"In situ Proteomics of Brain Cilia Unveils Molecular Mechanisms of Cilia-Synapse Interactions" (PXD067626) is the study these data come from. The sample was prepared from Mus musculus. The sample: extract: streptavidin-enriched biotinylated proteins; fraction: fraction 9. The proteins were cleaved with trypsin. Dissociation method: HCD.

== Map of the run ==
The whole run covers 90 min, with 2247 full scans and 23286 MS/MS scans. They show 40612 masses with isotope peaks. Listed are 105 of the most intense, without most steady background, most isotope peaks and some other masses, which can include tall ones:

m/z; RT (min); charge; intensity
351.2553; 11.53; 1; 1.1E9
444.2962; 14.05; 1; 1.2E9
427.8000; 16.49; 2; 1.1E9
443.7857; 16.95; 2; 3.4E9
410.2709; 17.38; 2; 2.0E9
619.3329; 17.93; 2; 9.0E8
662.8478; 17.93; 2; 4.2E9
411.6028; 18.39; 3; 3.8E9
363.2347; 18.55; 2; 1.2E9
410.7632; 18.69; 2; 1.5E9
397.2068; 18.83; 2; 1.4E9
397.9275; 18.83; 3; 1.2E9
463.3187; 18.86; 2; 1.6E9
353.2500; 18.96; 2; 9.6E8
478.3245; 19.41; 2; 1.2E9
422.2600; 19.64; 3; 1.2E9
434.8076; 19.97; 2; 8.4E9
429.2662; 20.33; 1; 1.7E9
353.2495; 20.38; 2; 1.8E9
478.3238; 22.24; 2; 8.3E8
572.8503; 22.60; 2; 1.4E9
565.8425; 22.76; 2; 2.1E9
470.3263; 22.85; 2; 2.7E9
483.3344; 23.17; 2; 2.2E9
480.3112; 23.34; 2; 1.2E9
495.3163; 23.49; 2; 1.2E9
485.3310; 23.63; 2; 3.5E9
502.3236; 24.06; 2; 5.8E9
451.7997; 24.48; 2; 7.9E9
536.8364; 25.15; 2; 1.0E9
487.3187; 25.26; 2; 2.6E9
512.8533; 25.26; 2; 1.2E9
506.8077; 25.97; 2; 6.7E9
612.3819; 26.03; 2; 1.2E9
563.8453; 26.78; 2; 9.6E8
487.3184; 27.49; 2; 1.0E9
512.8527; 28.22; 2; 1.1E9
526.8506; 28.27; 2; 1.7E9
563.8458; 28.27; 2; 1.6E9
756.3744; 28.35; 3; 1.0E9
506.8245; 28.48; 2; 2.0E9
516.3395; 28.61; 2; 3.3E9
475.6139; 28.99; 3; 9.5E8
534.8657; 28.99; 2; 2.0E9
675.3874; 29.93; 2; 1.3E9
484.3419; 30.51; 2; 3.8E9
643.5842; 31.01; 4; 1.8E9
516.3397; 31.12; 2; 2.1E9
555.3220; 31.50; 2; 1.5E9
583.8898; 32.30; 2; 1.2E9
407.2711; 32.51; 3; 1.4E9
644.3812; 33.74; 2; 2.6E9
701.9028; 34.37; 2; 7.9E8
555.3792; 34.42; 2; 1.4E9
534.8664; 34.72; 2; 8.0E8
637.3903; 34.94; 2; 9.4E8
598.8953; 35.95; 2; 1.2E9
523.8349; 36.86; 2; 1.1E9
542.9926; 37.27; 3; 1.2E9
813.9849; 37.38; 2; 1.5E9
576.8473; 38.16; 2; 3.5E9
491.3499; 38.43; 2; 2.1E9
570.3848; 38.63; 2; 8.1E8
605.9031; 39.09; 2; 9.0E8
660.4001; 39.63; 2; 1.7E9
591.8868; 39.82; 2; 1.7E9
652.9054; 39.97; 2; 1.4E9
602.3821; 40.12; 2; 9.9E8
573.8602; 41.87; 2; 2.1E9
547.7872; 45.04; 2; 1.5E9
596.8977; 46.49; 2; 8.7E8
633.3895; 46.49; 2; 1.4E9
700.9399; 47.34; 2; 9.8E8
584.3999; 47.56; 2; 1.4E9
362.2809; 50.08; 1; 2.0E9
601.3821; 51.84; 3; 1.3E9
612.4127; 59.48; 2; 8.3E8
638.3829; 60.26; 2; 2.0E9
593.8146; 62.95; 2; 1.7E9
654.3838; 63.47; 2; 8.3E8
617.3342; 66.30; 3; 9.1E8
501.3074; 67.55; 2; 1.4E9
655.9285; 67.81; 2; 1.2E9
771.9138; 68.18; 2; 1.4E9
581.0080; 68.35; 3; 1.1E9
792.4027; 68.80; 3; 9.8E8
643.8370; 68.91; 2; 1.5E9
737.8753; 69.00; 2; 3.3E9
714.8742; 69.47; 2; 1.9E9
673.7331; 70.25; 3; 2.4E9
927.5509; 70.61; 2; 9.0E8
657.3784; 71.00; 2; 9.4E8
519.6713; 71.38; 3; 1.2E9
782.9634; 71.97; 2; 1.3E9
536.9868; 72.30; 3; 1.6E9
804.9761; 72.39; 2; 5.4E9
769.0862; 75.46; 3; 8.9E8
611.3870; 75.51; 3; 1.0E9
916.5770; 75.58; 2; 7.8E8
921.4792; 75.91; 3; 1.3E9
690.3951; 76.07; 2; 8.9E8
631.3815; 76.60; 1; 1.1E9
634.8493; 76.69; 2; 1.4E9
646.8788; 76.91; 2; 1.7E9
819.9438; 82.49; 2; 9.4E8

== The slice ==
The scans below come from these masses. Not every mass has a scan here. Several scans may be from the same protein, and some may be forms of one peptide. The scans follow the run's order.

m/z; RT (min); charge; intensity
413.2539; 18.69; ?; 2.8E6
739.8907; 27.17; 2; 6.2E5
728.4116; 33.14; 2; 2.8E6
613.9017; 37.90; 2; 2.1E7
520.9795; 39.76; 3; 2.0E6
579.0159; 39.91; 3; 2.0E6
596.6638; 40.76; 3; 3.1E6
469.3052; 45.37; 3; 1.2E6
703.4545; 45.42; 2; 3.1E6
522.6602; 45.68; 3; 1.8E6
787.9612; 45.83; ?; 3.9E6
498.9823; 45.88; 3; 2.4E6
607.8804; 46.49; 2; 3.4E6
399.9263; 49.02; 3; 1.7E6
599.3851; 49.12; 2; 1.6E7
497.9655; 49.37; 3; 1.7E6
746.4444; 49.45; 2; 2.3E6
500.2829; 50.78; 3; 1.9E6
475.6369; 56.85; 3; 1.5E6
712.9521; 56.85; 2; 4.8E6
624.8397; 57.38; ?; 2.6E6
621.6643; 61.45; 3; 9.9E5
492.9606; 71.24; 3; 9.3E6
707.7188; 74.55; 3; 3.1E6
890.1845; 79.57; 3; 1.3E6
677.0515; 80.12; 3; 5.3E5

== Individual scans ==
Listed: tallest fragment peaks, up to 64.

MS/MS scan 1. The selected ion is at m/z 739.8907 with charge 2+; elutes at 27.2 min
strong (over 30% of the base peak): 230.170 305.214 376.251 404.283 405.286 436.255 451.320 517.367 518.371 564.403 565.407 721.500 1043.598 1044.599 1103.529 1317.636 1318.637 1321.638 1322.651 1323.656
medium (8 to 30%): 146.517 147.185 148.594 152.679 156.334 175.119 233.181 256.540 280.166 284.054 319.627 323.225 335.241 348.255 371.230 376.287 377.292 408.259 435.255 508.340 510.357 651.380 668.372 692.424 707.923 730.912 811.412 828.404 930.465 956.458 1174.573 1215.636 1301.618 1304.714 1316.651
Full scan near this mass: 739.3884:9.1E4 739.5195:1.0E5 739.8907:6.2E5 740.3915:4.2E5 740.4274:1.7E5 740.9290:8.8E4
Peak identities: 305.214 cleaved tag; 348.255 a(1); 376.251 b(1); 451.320 y(1); 508.340 y(2); 651.380 b(3); 668.372 y(3); 811.412 b(4); 828.404 y(4); 956.458 y(5); 1103.529 y(6)
Possible sequences:
1) (+304.21)-AFQC(+57.02)C(+57.02)GK(+304.21) - 99%
From: Tetraspanin-2 (Tspan2, Q922J6)

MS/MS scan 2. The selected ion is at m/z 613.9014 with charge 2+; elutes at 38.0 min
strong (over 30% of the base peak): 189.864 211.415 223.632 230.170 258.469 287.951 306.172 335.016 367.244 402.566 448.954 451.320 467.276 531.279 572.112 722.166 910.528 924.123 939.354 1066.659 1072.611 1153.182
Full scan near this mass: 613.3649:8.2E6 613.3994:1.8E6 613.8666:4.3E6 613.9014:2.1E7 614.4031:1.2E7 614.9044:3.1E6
Peak identities: no assignments
Possible sequences: none found

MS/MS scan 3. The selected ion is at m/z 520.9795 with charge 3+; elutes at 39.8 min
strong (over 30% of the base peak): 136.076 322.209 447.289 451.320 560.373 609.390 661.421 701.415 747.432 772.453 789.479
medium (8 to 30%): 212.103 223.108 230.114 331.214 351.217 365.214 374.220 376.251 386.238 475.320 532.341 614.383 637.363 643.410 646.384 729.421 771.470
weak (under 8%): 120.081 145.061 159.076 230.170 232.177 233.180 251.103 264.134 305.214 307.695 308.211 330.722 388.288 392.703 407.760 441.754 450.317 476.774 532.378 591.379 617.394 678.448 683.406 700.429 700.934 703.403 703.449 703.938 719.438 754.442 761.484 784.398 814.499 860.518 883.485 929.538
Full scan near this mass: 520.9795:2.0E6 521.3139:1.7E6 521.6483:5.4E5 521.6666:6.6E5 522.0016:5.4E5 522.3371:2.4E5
Peak identities: 136.076 imm(Y); 159.076 internal-SA; 212.103 internal-TQ-H2O; 223.108 internal-YS-CO; 230.114 internal-TQ; 251.103 internal-YS; 305.214 cleaved tag; 376.251 b(1); 441.754 y(5)-H2O(2+); 447.289 b(2); 451.320 y(1); 532.378 a(3); 560.373 b(3); 591.379 y(3)-H2O; 609.390 y(3); 643.410 b(4)-H2O; 661.421 b(4); 754.442 y(4)-H2O; 761.484 a(5); 771.470 b(5)-H2O; 772.453 y(4); 789.479 b(5); 883.485 y(5)-NH3
Possible sequences:
1) (+304.21)-AALTQYSAK(+304.21) - 99%
From: SRC kinase signaling inhibitor 1 (Srcin1, A0A571BDG0)

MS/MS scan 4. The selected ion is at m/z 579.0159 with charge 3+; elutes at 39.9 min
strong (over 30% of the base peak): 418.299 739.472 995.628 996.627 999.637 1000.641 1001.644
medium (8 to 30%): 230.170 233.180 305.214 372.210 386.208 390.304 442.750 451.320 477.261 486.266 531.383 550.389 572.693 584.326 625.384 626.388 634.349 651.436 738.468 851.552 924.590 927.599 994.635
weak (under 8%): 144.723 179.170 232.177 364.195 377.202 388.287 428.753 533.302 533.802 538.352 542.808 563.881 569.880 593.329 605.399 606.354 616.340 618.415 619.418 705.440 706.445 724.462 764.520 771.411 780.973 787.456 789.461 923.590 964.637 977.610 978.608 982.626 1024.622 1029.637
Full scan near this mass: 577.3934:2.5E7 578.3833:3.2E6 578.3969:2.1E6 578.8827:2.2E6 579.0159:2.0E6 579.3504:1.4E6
Peak identities: 305.214 cleaved tag; 377.202 b(4)-H2O(2+); 386.208 b(4)(2+); 442.750 b(5)(2+); 451.320 y(1); 477.261 b(6)-H2O(2+); 486.266 b(6)(2+); 533.302 b(2); 533.802 b(7)-H2O(2+); 542.808 b(7)(2+); 550.389 y(2); 584.326 b(8)-H2O(2+); 593.329 b(8)(2+); 606.354 a(3); 616.340 b(3)-H2O; 634.349 b(3); 651.436 y(3); 764.520 y(4); 771.411 b(4); 851.552 y(5); 964.637 y(6)
Possible sequences:
1) (+304.21)-NNTHLSITVK(+304.21) - 99%
From: Rap guanine nucleotide exchange factor 2 (Rapgef2, Q8CHG7)

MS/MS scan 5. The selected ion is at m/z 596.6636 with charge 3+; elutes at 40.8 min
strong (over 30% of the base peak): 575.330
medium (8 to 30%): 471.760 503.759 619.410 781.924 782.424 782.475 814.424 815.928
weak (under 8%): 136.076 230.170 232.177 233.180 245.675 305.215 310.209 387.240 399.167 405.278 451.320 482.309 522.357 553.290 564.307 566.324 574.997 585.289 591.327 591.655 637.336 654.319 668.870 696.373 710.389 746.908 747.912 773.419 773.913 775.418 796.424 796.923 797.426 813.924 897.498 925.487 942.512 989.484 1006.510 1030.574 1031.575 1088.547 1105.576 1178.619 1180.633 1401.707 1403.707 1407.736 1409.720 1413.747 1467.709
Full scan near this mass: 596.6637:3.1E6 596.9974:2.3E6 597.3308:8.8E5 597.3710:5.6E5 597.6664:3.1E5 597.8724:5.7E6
Peak identities: 136.076 imm(Y); 305.215 cleaved tag; 310.209 y(3)(2+); 451.320 y(1); 503.759 b(5)(2+); 522.357 y(2); 575.330 precursor-CH4SO(3+); 585.289 b(6)(2+); 591.327 b(2)-NH3; 619.410 y(3); 668.870 y(8)(2+); 782.475 y(4); 897.498 y(5); 942.512 b(5)-CH4SO; 989.484 b(5)-NH3; 1006.510 b(5); 1105.576 b(6)-CH4SO; 1180.633 y(7)
Possible sequences:
1) (+304.21)-M(+15.99)RPWDYPAK(+304.21) - 99%
From: Small ribosomal subunit protein mS34 (Mrps34, Q9JIK9)

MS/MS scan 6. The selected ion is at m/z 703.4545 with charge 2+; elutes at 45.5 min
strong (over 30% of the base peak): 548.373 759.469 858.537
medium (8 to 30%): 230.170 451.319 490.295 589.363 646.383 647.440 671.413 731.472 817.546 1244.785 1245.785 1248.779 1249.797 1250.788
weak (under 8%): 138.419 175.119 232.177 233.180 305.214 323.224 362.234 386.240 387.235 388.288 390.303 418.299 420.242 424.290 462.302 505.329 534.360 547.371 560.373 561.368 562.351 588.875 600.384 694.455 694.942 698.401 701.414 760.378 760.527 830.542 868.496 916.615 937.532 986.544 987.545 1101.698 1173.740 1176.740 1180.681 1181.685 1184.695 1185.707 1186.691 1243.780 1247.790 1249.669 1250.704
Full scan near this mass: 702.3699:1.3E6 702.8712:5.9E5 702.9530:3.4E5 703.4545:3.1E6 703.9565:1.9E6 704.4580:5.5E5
Peak identities: 305.214 cleaved tag; 362.234 b(1); 451.319 y(1); 462.302 a(2); 490.295 b(2); 548.373 y(2); 561.368 a(3); 589.363 b(3); 646.383 b(4); 647.440 y(3); 694.455 precursor-H2O(2+); 694.942 precursor-NH3(2+); 731.472 a(5); 759.469 b(5); 760.527 y(4); 817.546 y(5); 830.542 a(6); 858.537 b(6); 916.615 y(6)
Possible sequences:
1) (+304.21)-GQVGLVPK(+304.21) - 99%
From: Cytoplasmic protein NCK2 (Nck2, O55033)

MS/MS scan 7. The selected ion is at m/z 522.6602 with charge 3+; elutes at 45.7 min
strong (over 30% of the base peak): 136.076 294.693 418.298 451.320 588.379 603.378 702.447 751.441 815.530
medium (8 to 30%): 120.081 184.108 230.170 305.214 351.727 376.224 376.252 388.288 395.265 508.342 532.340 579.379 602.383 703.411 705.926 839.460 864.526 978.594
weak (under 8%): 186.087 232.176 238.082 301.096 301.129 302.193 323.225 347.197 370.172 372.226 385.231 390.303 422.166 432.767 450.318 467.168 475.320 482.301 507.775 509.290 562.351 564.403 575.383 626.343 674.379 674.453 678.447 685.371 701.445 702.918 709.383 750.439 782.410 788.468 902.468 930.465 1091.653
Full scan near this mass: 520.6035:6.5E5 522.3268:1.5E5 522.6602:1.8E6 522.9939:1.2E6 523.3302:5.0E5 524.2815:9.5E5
Peak identities: 136.076 imm(Y); 294.693 y(2)(2+); 301.129 internal-YH; 305.214 cleaved tag; 376.224 y(3)(2+); 376.252 b(1); 432.767 y(4)(2+); 451.320 y(1); 475.320 b(2); 482.301 y(5)(2+); 532.340 b(3); 575.383 a(4); 588.379 y(2); 603.378 b(4); 674.453 a(5); 702.447 b(5); 751.441 y(3); 815.530 b(6); 864.526 y(4); 978.594 b(7); 1091.653 y(7)
Possible sequences:
1) (+304.21)-AVGAVIYHK(+304.21) - 99%
From: LanC-like protein 2 (Lancl2, Q9JJK2)

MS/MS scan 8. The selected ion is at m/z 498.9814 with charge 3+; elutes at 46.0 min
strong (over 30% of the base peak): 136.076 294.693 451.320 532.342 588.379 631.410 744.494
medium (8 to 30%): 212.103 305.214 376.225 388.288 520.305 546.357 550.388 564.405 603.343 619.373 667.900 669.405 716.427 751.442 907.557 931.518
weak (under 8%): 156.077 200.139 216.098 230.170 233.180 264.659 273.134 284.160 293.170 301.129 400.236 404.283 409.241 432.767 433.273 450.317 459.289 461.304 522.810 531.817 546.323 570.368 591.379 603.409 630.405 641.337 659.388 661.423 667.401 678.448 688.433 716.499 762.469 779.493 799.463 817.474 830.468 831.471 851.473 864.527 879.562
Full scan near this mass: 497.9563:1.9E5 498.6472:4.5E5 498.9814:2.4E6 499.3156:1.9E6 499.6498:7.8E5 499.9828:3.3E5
Against scan 7, this peptide measures about 71.04 Da lighter. Shared peaks include scan 7's y(1), y(2), y(2)(2+), y(3), y(3)(2+), y(4) and y(4)(2+). Moved by the same mass: that scan's b(2) to 404.283 (b(1) here), b(3) to 461.304 (b(2) here), b(4) to 532.342 (b(3) here), b(5) to 631.410 (b(4) here), b(6) to 744.494 (b(5) here).
Peak identities: 136.076 imm(Y); 273.134 internal-YH-CO; 294.693 y(2)(2+); 301.129 internal-YH; 305.214 cleaved tag; 376.225 y(3)(2+); 404.283 b(1); 432.767 y(4)(2+); 451.320 y(1); 461.304 b(2); 522.810 b(7)(2+); 532.342 b(3); 570.368 y(2)-H2O; 588.379 y(2); 631.410 b(4); 716.499 a(5); 744.494 b(5); 751.442 y(3); 864.527 y(4); 879.562 a(6); 907.557 b(6)
Possible sequences:
1) (+304.21)-VGAVIYHK(+304.21) - 99%
From: LanC-like protein 2 (Lancl2, Q9JJK2)

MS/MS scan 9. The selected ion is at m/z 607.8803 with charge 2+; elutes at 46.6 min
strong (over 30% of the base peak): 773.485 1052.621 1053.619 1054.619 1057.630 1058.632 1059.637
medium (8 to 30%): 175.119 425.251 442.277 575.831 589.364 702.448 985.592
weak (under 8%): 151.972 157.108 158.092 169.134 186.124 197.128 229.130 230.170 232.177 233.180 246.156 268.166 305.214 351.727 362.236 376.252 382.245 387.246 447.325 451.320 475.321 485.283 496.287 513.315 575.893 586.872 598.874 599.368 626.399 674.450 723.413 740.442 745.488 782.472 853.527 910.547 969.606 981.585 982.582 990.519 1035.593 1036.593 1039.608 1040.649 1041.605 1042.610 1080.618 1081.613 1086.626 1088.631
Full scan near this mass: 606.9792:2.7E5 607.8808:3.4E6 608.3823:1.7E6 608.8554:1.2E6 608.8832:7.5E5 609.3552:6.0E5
Peak identities: 157.108 y(1)-H2O; 158.092 y(1)-NH3; 175.119 y(1); 229.130 y(2)-NH3; 246.156 y(2); 268.166 internal-APV; 305.214 cleaved tag; 362.236 b(1); 425.251 y(4)-NH3; 442.277 y(4); 447.325 a(2); 475.321 b(2); 496.287 y(5)-NH3; 513.315 y(5); 589.364 b(3); 598.874 precursor-H2O(2+); 599.368 precursor-NH3(2+); 626.399 y(6); 674.450 a(4); 702.448 b(4); 723.413 y(7)-NH3; 740.442 y(7); 745.488 a(5); 773.485 b(5); 853.527 y(8); 969.606 b(7); 1040.649 b(8)
Possible sequences:
1) (+304.21)-GLNLAPVAR - 99%
From: Rap guanine nucleotide exchange factor 2 (Rapgef2, Q8CHG7)

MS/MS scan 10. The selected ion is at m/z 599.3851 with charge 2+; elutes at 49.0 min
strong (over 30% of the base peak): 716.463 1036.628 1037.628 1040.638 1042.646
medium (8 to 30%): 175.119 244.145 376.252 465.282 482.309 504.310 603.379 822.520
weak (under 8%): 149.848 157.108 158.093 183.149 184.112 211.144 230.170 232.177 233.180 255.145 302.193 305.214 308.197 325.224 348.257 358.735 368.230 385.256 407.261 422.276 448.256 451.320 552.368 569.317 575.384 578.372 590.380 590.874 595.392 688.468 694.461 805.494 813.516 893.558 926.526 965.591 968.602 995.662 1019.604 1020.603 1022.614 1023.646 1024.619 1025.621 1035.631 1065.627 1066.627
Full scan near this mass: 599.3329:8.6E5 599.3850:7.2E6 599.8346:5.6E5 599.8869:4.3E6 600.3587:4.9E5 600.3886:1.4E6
Peak identities: 157.108 y(1)-H2O; 158.093 y(1)-NH3; 175.119 y(1); 183.149 internal-LP-CO; 211.144 internal-LP; 305.214 cleaved tag; 308.197 internal-LPP; 348.257 a(1); 368.230 y(3)-NH3; 376.252 b(1); 385.256 y(3); 465.282 y(4)-NH3; 482.309 y(4); 504.310 b(2); 575.384 a(3); 578.372 y(5)-NH3; 590.380 precursor-H2O(2+); 590.874 precursor-NH3(2+); 595.392 y(5); 603.379 b(3); 688.468 a(4); 694.461 y(6); 716.463 b(4); 805.494 y(7)-NH3; 813.516 b(5); 822.520 y(7); 995.662 a(7); 1023.646 b(7)
Possible sequences:
1) (+304.21)-AQVLPPLR - 99%
From: Chaperone Ric-8A (Ric8a, Q3TIR3)

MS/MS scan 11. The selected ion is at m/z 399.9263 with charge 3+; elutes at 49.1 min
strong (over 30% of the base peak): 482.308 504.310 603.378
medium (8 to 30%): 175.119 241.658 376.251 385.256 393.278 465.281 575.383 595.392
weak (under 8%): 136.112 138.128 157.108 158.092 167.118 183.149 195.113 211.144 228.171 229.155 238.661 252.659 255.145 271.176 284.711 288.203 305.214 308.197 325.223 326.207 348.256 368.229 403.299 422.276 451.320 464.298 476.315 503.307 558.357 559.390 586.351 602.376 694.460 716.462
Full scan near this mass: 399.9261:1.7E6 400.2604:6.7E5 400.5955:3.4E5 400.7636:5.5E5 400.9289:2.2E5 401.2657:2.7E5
Same neutral mass as scan 10, in a different charge state and at about the same time. The peaks in common include scan 10's b(2), b(3), b(4), y(1), y(3), y(4), y(5) and y(6).
Peak identities: 157.108 y(1)-H2O; 158.092 y(1)-NH3; 167.118 internal-PP-CO; 175.119 y(1); 183.149 internal-LP-CO; 195.113 internal-PP; 211.144 internal-LP; 241.658 y(4)(2+); 271.176 y(2)-NH3; 288.203 y(2); 305.214 cleaved tag; 308.197 internal-LPP; 348.256 a(1); 368.229 y(3)-NH3; 376.251 b(1); 385.256 y(3); 464.298 y(4)-H2O; 465.281 y(4)-NH3; 476.315 a(2); 482.308 y(4); 504.310 b(2); 575.383 a(3); 586.351 b(3)-NH3; 595.392 y(5); 603.378 b(3); 694.460 y(6); 716.462 b(4)
Possible sequences:
1) (+304.21)-AQVLPPLR - 99%
From: Chaperone Ric-8A (Ric8a, Q3TIR3)

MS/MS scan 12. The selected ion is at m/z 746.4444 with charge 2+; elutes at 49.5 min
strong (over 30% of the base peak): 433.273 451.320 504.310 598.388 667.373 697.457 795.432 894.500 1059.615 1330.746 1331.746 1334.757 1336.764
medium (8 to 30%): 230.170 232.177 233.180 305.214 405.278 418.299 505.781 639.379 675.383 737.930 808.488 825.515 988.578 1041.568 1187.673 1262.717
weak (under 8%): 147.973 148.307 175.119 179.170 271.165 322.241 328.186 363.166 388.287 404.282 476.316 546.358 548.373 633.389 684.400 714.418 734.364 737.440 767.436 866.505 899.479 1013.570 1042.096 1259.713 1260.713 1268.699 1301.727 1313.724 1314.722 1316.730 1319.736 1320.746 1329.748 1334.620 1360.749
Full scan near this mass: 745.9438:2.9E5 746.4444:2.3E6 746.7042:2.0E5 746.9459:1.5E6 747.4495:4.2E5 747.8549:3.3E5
Peak identities: 305.214 cleaved tag; 363.166 internal-AYQ; 405.278 a(1); 433.273 b(1); 451.320 y(1); 476.316 a(2); 504.310 b(2); 598.388 y(2); 639.379 a(3); 667.373 b(3); 697.457 y(3); 737.440 precursor-H2O(2+); 737.930 precursor-NH3(2+); 767.436 a(4); 795.432 b(4); 808.488 y(4)-NH3; 825.515 y(4); 866.505 a(5); 894.500 b(5); 988.578 y(5); 1013.570 a(6); 1041.568 b(6); 1059.615 y(6)
Possible sequences:
1) (+304.21)-QAYQVFK(+304.21) - 99%
From: LanC-like protein 2 (Lancl2, Q9JJK2)

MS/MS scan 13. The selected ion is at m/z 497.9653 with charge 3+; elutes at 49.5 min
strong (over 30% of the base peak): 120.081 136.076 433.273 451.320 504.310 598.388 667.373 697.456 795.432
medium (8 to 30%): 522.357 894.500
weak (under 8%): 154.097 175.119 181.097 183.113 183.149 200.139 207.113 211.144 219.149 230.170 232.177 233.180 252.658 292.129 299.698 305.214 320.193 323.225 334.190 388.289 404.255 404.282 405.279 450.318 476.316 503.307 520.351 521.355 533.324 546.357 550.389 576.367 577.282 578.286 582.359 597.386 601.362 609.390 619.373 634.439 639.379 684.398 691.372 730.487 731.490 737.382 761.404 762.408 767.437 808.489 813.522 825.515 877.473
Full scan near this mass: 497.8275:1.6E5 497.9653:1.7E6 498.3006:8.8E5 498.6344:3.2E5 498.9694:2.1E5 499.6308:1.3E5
The same neutral mass as scan 12, in a different charge state and at about the same time. Shared peaks include scan 12's b(2), b(3), b(4), b(5), y(1), y(2), y(3) and y(4).
Peak identities: 120.081 imm(F); 136.076 imm(Y); 292.129 internal-YQ; 299.698 y(2)(2+); 305.214 cleaved tag; 405.279 a(1); 433.273 b(1); 451.320 y(1); 476.316 a(2); 504.310 b(2); 598.388 y(2); 639.379 a(3); 667.373 b(3); 697.456 y(3); 767.437 a(4); 795.432 b(4); 808.489 y(4)-NH3; 825.515 y(4); 877.473 b(5)-NH3; 894.500 b(5)
Possible sequences:
1) (+304.21)-QAYQVFK(+304.21) - 99%
From: LanC-like protein 2 (Lancl2, Q9JJK2)

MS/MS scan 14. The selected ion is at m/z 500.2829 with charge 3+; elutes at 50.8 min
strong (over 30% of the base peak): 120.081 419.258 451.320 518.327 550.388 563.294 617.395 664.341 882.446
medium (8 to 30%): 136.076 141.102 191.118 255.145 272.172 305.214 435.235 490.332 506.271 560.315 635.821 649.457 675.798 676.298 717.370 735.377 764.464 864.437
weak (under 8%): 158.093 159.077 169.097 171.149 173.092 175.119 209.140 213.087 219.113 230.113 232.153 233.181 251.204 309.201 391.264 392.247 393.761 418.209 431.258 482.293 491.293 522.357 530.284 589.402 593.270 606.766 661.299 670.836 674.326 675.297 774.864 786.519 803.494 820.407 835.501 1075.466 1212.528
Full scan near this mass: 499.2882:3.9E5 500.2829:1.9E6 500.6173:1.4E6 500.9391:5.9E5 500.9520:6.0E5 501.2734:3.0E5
Peak identities: 120.081 imm(F); 136.076 imm(Y); 158.093 y(1)-NH3; 159.077 internal-TG; 173.092 internal-AT; 175.119 y(1); 191.118 internal-FA-CO; 219.113 internal-FA; 230.113 internal-ATG; 255.145 y(2)-NH3; 272.172 y(2); 305.214 cleaved tag; 391.264 a(1); 418.209 y(3)-NH3; 419.258 b(1); 435.235 y(3); 490.332 a(2); 506.271 y(4); 518.327 b(2); 563.294 y(5); 589.402 a(3); 617.395 b(3); 664.341 y(6); 717.370 y(7)-H2O; 735.377 y(7); 764.464 b(4); 835.501 b(5); 864.437 y(8)-H2O; 882.446 y(8)
Possible sequences:
1) (+304.21)-NVVFATGAYPR - 99%
From: Gamma-aminobutyric acid receptor subunit beta-3 (Gabrb3, P63080)

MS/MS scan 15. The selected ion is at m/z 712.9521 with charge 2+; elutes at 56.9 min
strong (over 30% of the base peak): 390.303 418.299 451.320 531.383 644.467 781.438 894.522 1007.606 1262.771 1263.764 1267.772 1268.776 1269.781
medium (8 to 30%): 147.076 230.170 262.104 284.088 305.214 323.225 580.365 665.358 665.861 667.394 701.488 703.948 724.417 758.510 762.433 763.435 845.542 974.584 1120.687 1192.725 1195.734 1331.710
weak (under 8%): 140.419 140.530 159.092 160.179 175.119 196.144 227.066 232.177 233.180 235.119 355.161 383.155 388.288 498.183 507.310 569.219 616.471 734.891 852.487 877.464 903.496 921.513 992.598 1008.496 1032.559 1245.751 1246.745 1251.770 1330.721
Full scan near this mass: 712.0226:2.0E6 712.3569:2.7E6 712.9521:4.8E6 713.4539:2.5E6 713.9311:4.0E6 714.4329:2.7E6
Peak identities: 305.214 cleaved tag; 390.303 a(1); 418.299 b(1); 451.320 y(1); 531.383 b(2); 580.365 y(2); 616.471 a(3); 644.467 b(3); 667.394 y(3); 701.488 b(4); 703.948 precursor-H2O(2+); 724.417 y(4); 758.510 b(5); 763.435 y(5)-H2O; 781.438 y(5); 845.542 b(6); 894.522 y(6); 974.584 b(7); 1007.606 y(7)
Possible sequences:
1) (+304.21)-ILLGGSEK(+304.21) - 99%
From: Rap guanine nucleotide exchange factor 2 (Rapgef2, Q8CHG7)

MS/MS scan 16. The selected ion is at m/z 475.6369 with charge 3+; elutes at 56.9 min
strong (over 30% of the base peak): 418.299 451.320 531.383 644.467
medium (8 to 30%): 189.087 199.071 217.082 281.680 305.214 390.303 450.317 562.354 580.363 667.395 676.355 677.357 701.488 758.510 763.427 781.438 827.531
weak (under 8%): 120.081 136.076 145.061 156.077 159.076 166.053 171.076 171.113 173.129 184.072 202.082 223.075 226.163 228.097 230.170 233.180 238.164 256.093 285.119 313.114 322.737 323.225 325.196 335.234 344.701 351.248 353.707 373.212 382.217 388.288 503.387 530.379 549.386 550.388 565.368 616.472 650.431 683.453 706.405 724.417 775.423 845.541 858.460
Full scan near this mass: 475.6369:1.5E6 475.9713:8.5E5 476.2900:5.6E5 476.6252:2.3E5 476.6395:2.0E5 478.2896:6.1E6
Same neutral mass as scan 15, at another charge and at about the same time. Recurring here: that scan's b(4), b(5), b(6), y(1), y(2), y(3), y(4) and y(5).
Peak identities: 145.061 internal-GS; 171.113 internal-LG; 184.072 internal-GGS-H2O; 189.087 internal-SE-CO; 199.071 internal-SE-H2O; 202.082 internal-GGS; 217.082 internal-SE; 226.163 y(1)(2+); 281.680 y(2)-H2O(2+); 305.214 cleaved tag; 325.196 y(3)-H2O(2+); 353.707 y(4)-H2O(2+); 382.217 y(5)-H2O(2+); 390.303 a(1); 418.299 b(1); 451.320 y(1); 503.387 a(2); 531.383 b(2); 562.354 y(2)-H2O; 580.363 y(2); 616.472 a(3); 644.467 b(3); 667.395 y(3); 701.488 b(4); 706.405 y(4)-H2O; 724.417 y(4); 758.510 b(5); 763.427 y(5)-H2O; 781.438 y(5); 827.531 b(6)-H2O; 845.541 b(6)
Possible sequences:
1) (+304.21)-ILLGGSEK(+304.21) - 99%
From: Rap guanine nucleotide exchange factor 2 (Rapgef2, Q8CHG7)

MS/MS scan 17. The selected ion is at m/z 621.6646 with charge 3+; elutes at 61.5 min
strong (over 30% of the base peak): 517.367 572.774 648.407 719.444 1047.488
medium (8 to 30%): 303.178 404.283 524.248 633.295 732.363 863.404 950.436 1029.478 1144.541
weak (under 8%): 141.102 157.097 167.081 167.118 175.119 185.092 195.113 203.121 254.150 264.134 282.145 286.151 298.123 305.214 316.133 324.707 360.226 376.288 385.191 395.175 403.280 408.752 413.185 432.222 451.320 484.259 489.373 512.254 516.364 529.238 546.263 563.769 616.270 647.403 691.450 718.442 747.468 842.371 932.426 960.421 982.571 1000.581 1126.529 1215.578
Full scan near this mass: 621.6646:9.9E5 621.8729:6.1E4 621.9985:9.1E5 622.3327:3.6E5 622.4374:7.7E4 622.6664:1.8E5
Peak identities: 157.097 internal-PS-CO; 167.081 internal-PS-H2O; 167.118 internal-PP-CO; 175.119 y(1); 185.092 internal-PS; 195.113 internal-PP; 264.134 internal-PPS-H2O; 282.145 internal-PPS; 286.151 y(2)-NH3; 298.123 internal-PSM-H2O; 303.178 y(2); 305.214 cleaved tag; 316.133 internal-PSM; 376.288 a(1); 404.283 b(1); 413.185 internal-PPSM; 432.222 y(3); 489.373 a(2); 512.254 internal-PPSMV; 517.367 b(2); 524.248 y(9)(2+); 529.238 y(4)-NH3; 546.263 y(4); 563.769 y(10)-H2O(2+); 572.774 y(10)(2+); 616.270 y(5)-NH3; 633.295 y(5); 648.407 b(3); 691.450 a(4); 719.444 b(4); 732.363 y(6); 863.404 y(7); 932.426 y(8)-H2O; 950.436 y(8); 982.571 b(7)-H2O; 1000.581 b(7); 1029.478 y(9)-H2O; 1047.488 y(9); 1126.529 y(10)-H2O; 1144.541 y(10); 1215.578 y(11)
Possible sequences:
1) (+304.21)-VLMAPPSMVSNEQR - 99%
From: Exportin-4 (Xpo4, Q9ESJ0)

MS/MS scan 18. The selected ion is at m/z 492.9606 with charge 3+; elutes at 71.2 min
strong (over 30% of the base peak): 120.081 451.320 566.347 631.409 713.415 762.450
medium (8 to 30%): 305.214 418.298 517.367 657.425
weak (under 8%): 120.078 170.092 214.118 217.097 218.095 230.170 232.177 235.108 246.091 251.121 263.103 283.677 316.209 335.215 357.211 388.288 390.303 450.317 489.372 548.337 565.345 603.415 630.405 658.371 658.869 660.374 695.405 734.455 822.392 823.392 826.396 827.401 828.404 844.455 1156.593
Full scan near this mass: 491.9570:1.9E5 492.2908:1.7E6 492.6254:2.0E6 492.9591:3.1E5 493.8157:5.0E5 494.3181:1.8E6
Peak identities: 120.081 imm(F); 214.118 internal-VN; 218.095 internal-NM-CO; 235.108 internal-FD-CO; 246.091 internal-NM; 263.103 internal-FD; 283.677 y(2)(2+); 305.214 cleaved tag; 357.211 y(3)(2+); 390.303 a(1); 418.298 b(1); 451.320 y(1); 489.372 a(2); 517.367 b(2); 548.337 y(2)-H2O; 566.347 y(2); 603.415 a(3); 631.409 b(3); 695.405 y(3)-H2O; 713.415 y(3); 734.455 a(4); 762.450 b(4); 844.455 y(4)
Possible sequences:
1) (+304.21)-LVNMFDK(+304.21) via the M+2 peak - 99%
From: Chaperone Ric-8A (Ric8a, Q3TIR3)

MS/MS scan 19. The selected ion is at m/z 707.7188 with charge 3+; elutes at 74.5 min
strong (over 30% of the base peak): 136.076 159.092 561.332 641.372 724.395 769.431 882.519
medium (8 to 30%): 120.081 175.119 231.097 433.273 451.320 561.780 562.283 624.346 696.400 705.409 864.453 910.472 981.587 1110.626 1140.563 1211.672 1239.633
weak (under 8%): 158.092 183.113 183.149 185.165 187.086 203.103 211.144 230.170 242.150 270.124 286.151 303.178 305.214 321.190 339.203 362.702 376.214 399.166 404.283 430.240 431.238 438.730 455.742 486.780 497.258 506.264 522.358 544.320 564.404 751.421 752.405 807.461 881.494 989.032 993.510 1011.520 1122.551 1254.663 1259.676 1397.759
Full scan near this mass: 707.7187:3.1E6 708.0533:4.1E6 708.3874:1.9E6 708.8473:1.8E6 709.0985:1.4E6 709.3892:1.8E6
Peak identities: 136.076 imm(Y); 158.092 y(1)-NH3; 159.092 imm(W); 175.119 y(1); 183.149 internal-PL-CO; 203.103 internal-TE-CO; 211.144 internal-PL; 231.097 internal-TE; 242.150 internal-LQ; 286.151 y(2)-NH3; 303.178 y(2); 305.214 cleaved tag; 321.190 y(5)(2+); 339.203 internal-LQP; 431.238 y(3); 433.273 b(1); 544.320 y(4); 561.332 b(2); 624.346 y(5)-NH3; 641.372 y(5); 696.400 a(3); 724.395 b(3); 752.405 y(6)-NH3; 769.431 y(6); 882.519 y(7); 910.472 b(4); 981.587 y(8); 993.510 b(5)-H2O; 1011.520 b(5); 1110.626 y(9); 1122.551 b(6)-H2O; 1140.563 b(6); 1211.672 y(10); 1239.633 b(7); 1397.759 y(11)
Possible sequences:
1) (+304.21)-QQYWTEVLQPLQQR - 99%
From: Exportin-4 (Xpo4, Q9ESJ0)

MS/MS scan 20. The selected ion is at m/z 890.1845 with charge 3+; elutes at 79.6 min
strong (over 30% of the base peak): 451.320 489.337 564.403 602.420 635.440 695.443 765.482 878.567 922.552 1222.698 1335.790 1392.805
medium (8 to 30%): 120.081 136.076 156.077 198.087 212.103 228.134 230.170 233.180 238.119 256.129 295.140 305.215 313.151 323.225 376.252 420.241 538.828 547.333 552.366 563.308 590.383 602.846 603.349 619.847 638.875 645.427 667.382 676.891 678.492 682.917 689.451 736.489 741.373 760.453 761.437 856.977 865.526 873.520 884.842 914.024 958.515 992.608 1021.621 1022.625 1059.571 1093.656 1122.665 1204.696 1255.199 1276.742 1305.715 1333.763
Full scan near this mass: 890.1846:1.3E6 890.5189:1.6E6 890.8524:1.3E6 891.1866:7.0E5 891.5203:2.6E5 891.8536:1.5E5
Peak identities: 136.076 imm(Y); 212.103 internal-GPG; 228.134 internal-LN; 238.119 internal-PGT-H2O; 256.129 internal-PGT; 305.215 cleaved tag; 313.151 internal-GPGT; 376.252 b(1); 451.320 y(1); 489.337 b(2); 564.403 y(2); 602.420 b(3); 635.440 y(3); 638.875 y(10)(2+); 667.382 y(11)(2+); 736.489 y(4); 765.482 b(4); 865.526 y(5); 878.567 b(5); 922.552 y(6); 992.608 b(6); 1021.621 y(7); 1022.625 y(7) M+1; 1093.656 b(7); 1122.665 y(8); 1204.696 b(8)-H2O; 1222.698 b(8); 1276.742 y(10); 1333.763 y(11); 1335.790 b(9); 1392.805 b(10)
Possible sequences:
1) (+304.21)-ALLYLNTEIGPGTVGETAIK(+304.21) - 99%
From: LanC-like protein 2 (Lancl2, Q9JJK2)

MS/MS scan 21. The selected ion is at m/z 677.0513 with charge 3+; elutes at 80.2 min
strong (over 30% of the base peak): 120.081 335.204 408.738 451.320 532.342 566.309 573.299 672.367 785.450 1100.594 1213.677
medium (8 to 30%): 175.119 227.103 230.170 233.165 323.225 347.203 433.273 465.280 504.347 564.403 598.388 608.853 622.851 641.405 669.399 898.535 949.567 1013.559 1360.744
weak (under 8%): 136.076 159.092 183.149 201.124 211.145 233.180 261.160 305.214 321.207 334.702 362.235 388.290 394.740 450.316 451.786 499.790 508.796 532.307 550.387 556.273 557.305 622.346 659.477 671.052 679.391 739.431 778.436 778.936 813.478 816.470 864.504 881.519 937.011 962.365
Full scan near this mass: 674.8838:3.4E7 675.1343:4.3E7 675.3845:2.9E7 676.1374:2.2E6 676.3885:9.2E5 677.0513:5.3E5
Peak identities: 120.081 imm(F); 175.119 y(1); 201.124 internal-LS; 227.103 internal-PE; 233.165 internal-FL-CO; 261.160 internal-FL; 305.214 cleaved tag; 335.204 b(4)(2+); 347.203 y(3); 362.235 b(1); 408.738 b(5)(2+); 433.273 b(2); 465.280 b(6)(2+); 499.790 b(7)-H2O(2+); 504.347 a(3); 508.796 b(7)(2+); 532.342 b(3); 556.273 y(5)-NH3; 557.305 b(8)-H2O(2+); 566.309 b(8)(2+); 573.299 y(5); 622.851 b(9)(2+); 641.405 a(4); 669.399 b(4); 671.052 precursor-H2O(3+); 672.367 y(6); 679.391 b(10)(2+); 785.450 y(7); 816.470 b(5); 898.535 y(8); 1013.559 y(9); 1100.594 y(10); 1213.677 y(11); 1360.744 y(12)
Possible sequences:
1) (+304.21)-GAVHFLSDILVPETAR - 99%
From: LanC-like protein 2 (Lancl2, Q9JJK2)

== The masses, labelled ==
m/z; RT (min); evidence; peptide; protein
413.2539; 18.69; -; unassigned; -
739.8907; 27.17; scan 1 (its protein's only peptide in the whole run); (+304.21)-AFQC(+57.02)C(+57.02)GK(+304.21); Tspan2 (rests on one peptide)
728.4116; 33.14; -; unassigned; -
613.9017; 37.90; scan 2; unassigned; -
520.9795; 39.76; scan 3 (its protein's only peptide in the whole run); (+304.21)-AALTQYSAK(+304.21); Srcin1 (rests on one peptide)
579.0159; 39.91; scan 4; (+304.21)-NNTHLSITVK(+304.21); Rapgef2
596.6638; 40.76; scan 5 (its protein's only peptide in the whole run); (+304.21)-M(+15.99)RPWDYPAK(+304.21); Mrps34 (rests on one peptide)
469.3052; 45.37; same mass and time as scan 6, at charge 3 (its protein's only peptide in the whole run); (+304.21)-GQVGLVPK(+304.21); Nck2 (rests on one peptide)
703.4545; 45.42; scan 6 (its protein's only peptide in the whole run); (+304.21)-GQVGLVPK(+304.21); Nck2 (rests on one peptide)
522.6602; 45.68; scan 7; (+304.21)-AVGAVIYHK(+304.21); Lancl2
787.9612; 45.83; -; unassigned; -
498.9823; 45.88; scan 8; (+304.21)-VGAVIYHK(+304.21); Lancl2
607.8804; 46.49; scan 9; (+304.21)-GLNLAPVAR; Rapgef2
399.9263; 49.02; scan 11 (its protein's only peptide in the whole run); (+304.21)-AQVLPPLR; Ric8a (rests on one peptide)
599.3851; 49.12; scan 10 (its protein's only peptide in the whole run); (+304.21)-AQVLPPLR; Ric8a (rests on one peptide)
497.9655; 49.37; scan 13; (+304.21)-QAYQVFK(+304.21); Lancl2
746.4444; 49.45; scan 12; (+304.21)-QAYQVFK(+304.21); Lancl2
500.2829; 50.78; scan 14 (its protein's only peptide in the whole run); (+304.21)-NVVFATGAYPR; Gabrb3 (rests on one peptide)
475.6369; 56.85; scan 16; (+304.21)-ILLGGSEK(+304.21); Rapgef2
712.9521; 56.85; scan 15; (+304.21)-ILLGGSEK(+304.21); Rapgef2
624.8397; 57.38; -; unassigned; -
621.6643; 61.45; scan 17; (+304.21)-VLMAPPSMVSNEQR; Xpo4
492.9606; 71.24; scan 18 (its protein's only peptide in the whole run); (+304.21)-LVNMFDK(+304.21) via the M+2 peak; Ric8a (rests on one peptide)
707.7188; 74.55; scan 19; (+304.21)-QQYWTEVLQPLQQR; Xpo4
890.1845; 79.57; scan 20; (+304.21)-ALLYLNTEIGPGTVGETAIK(+304.21); Lancl2
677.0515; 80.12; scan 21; (+304.21)-GAVHFLSDILVPETAR; Lancl2

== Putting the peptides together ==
- Scans 4, 9, 15 and 16: 3 peptides of Rap guanine nucleotide exchange factor 2 (Rapgef2, Q8CHG7). These scans cover residues 400-407, 455-464 and 813-821 of its 1496 residues.
- Scans 7, 8, 12, 13, 20 and 21: 5 peptides of LanC-like protein 2 (Lancl2, Q9JJK2). These scans cover residues 156-164, 206-225, 333-339 and 423-438 of its 450 residues.
- Scans 10, 11 and 18: 2 peptides of Chaperone Ric-8A (Ric8a, Q3TIR3). These scans cover residues 353-360 and 482-488 of its 530 residues.
- Scans 17 and 19: 2 peptides of Exportin-4 (Xpo4, Q9ESJ0). These scans cover residues 21-34 and 769-782 of its 1151 residues.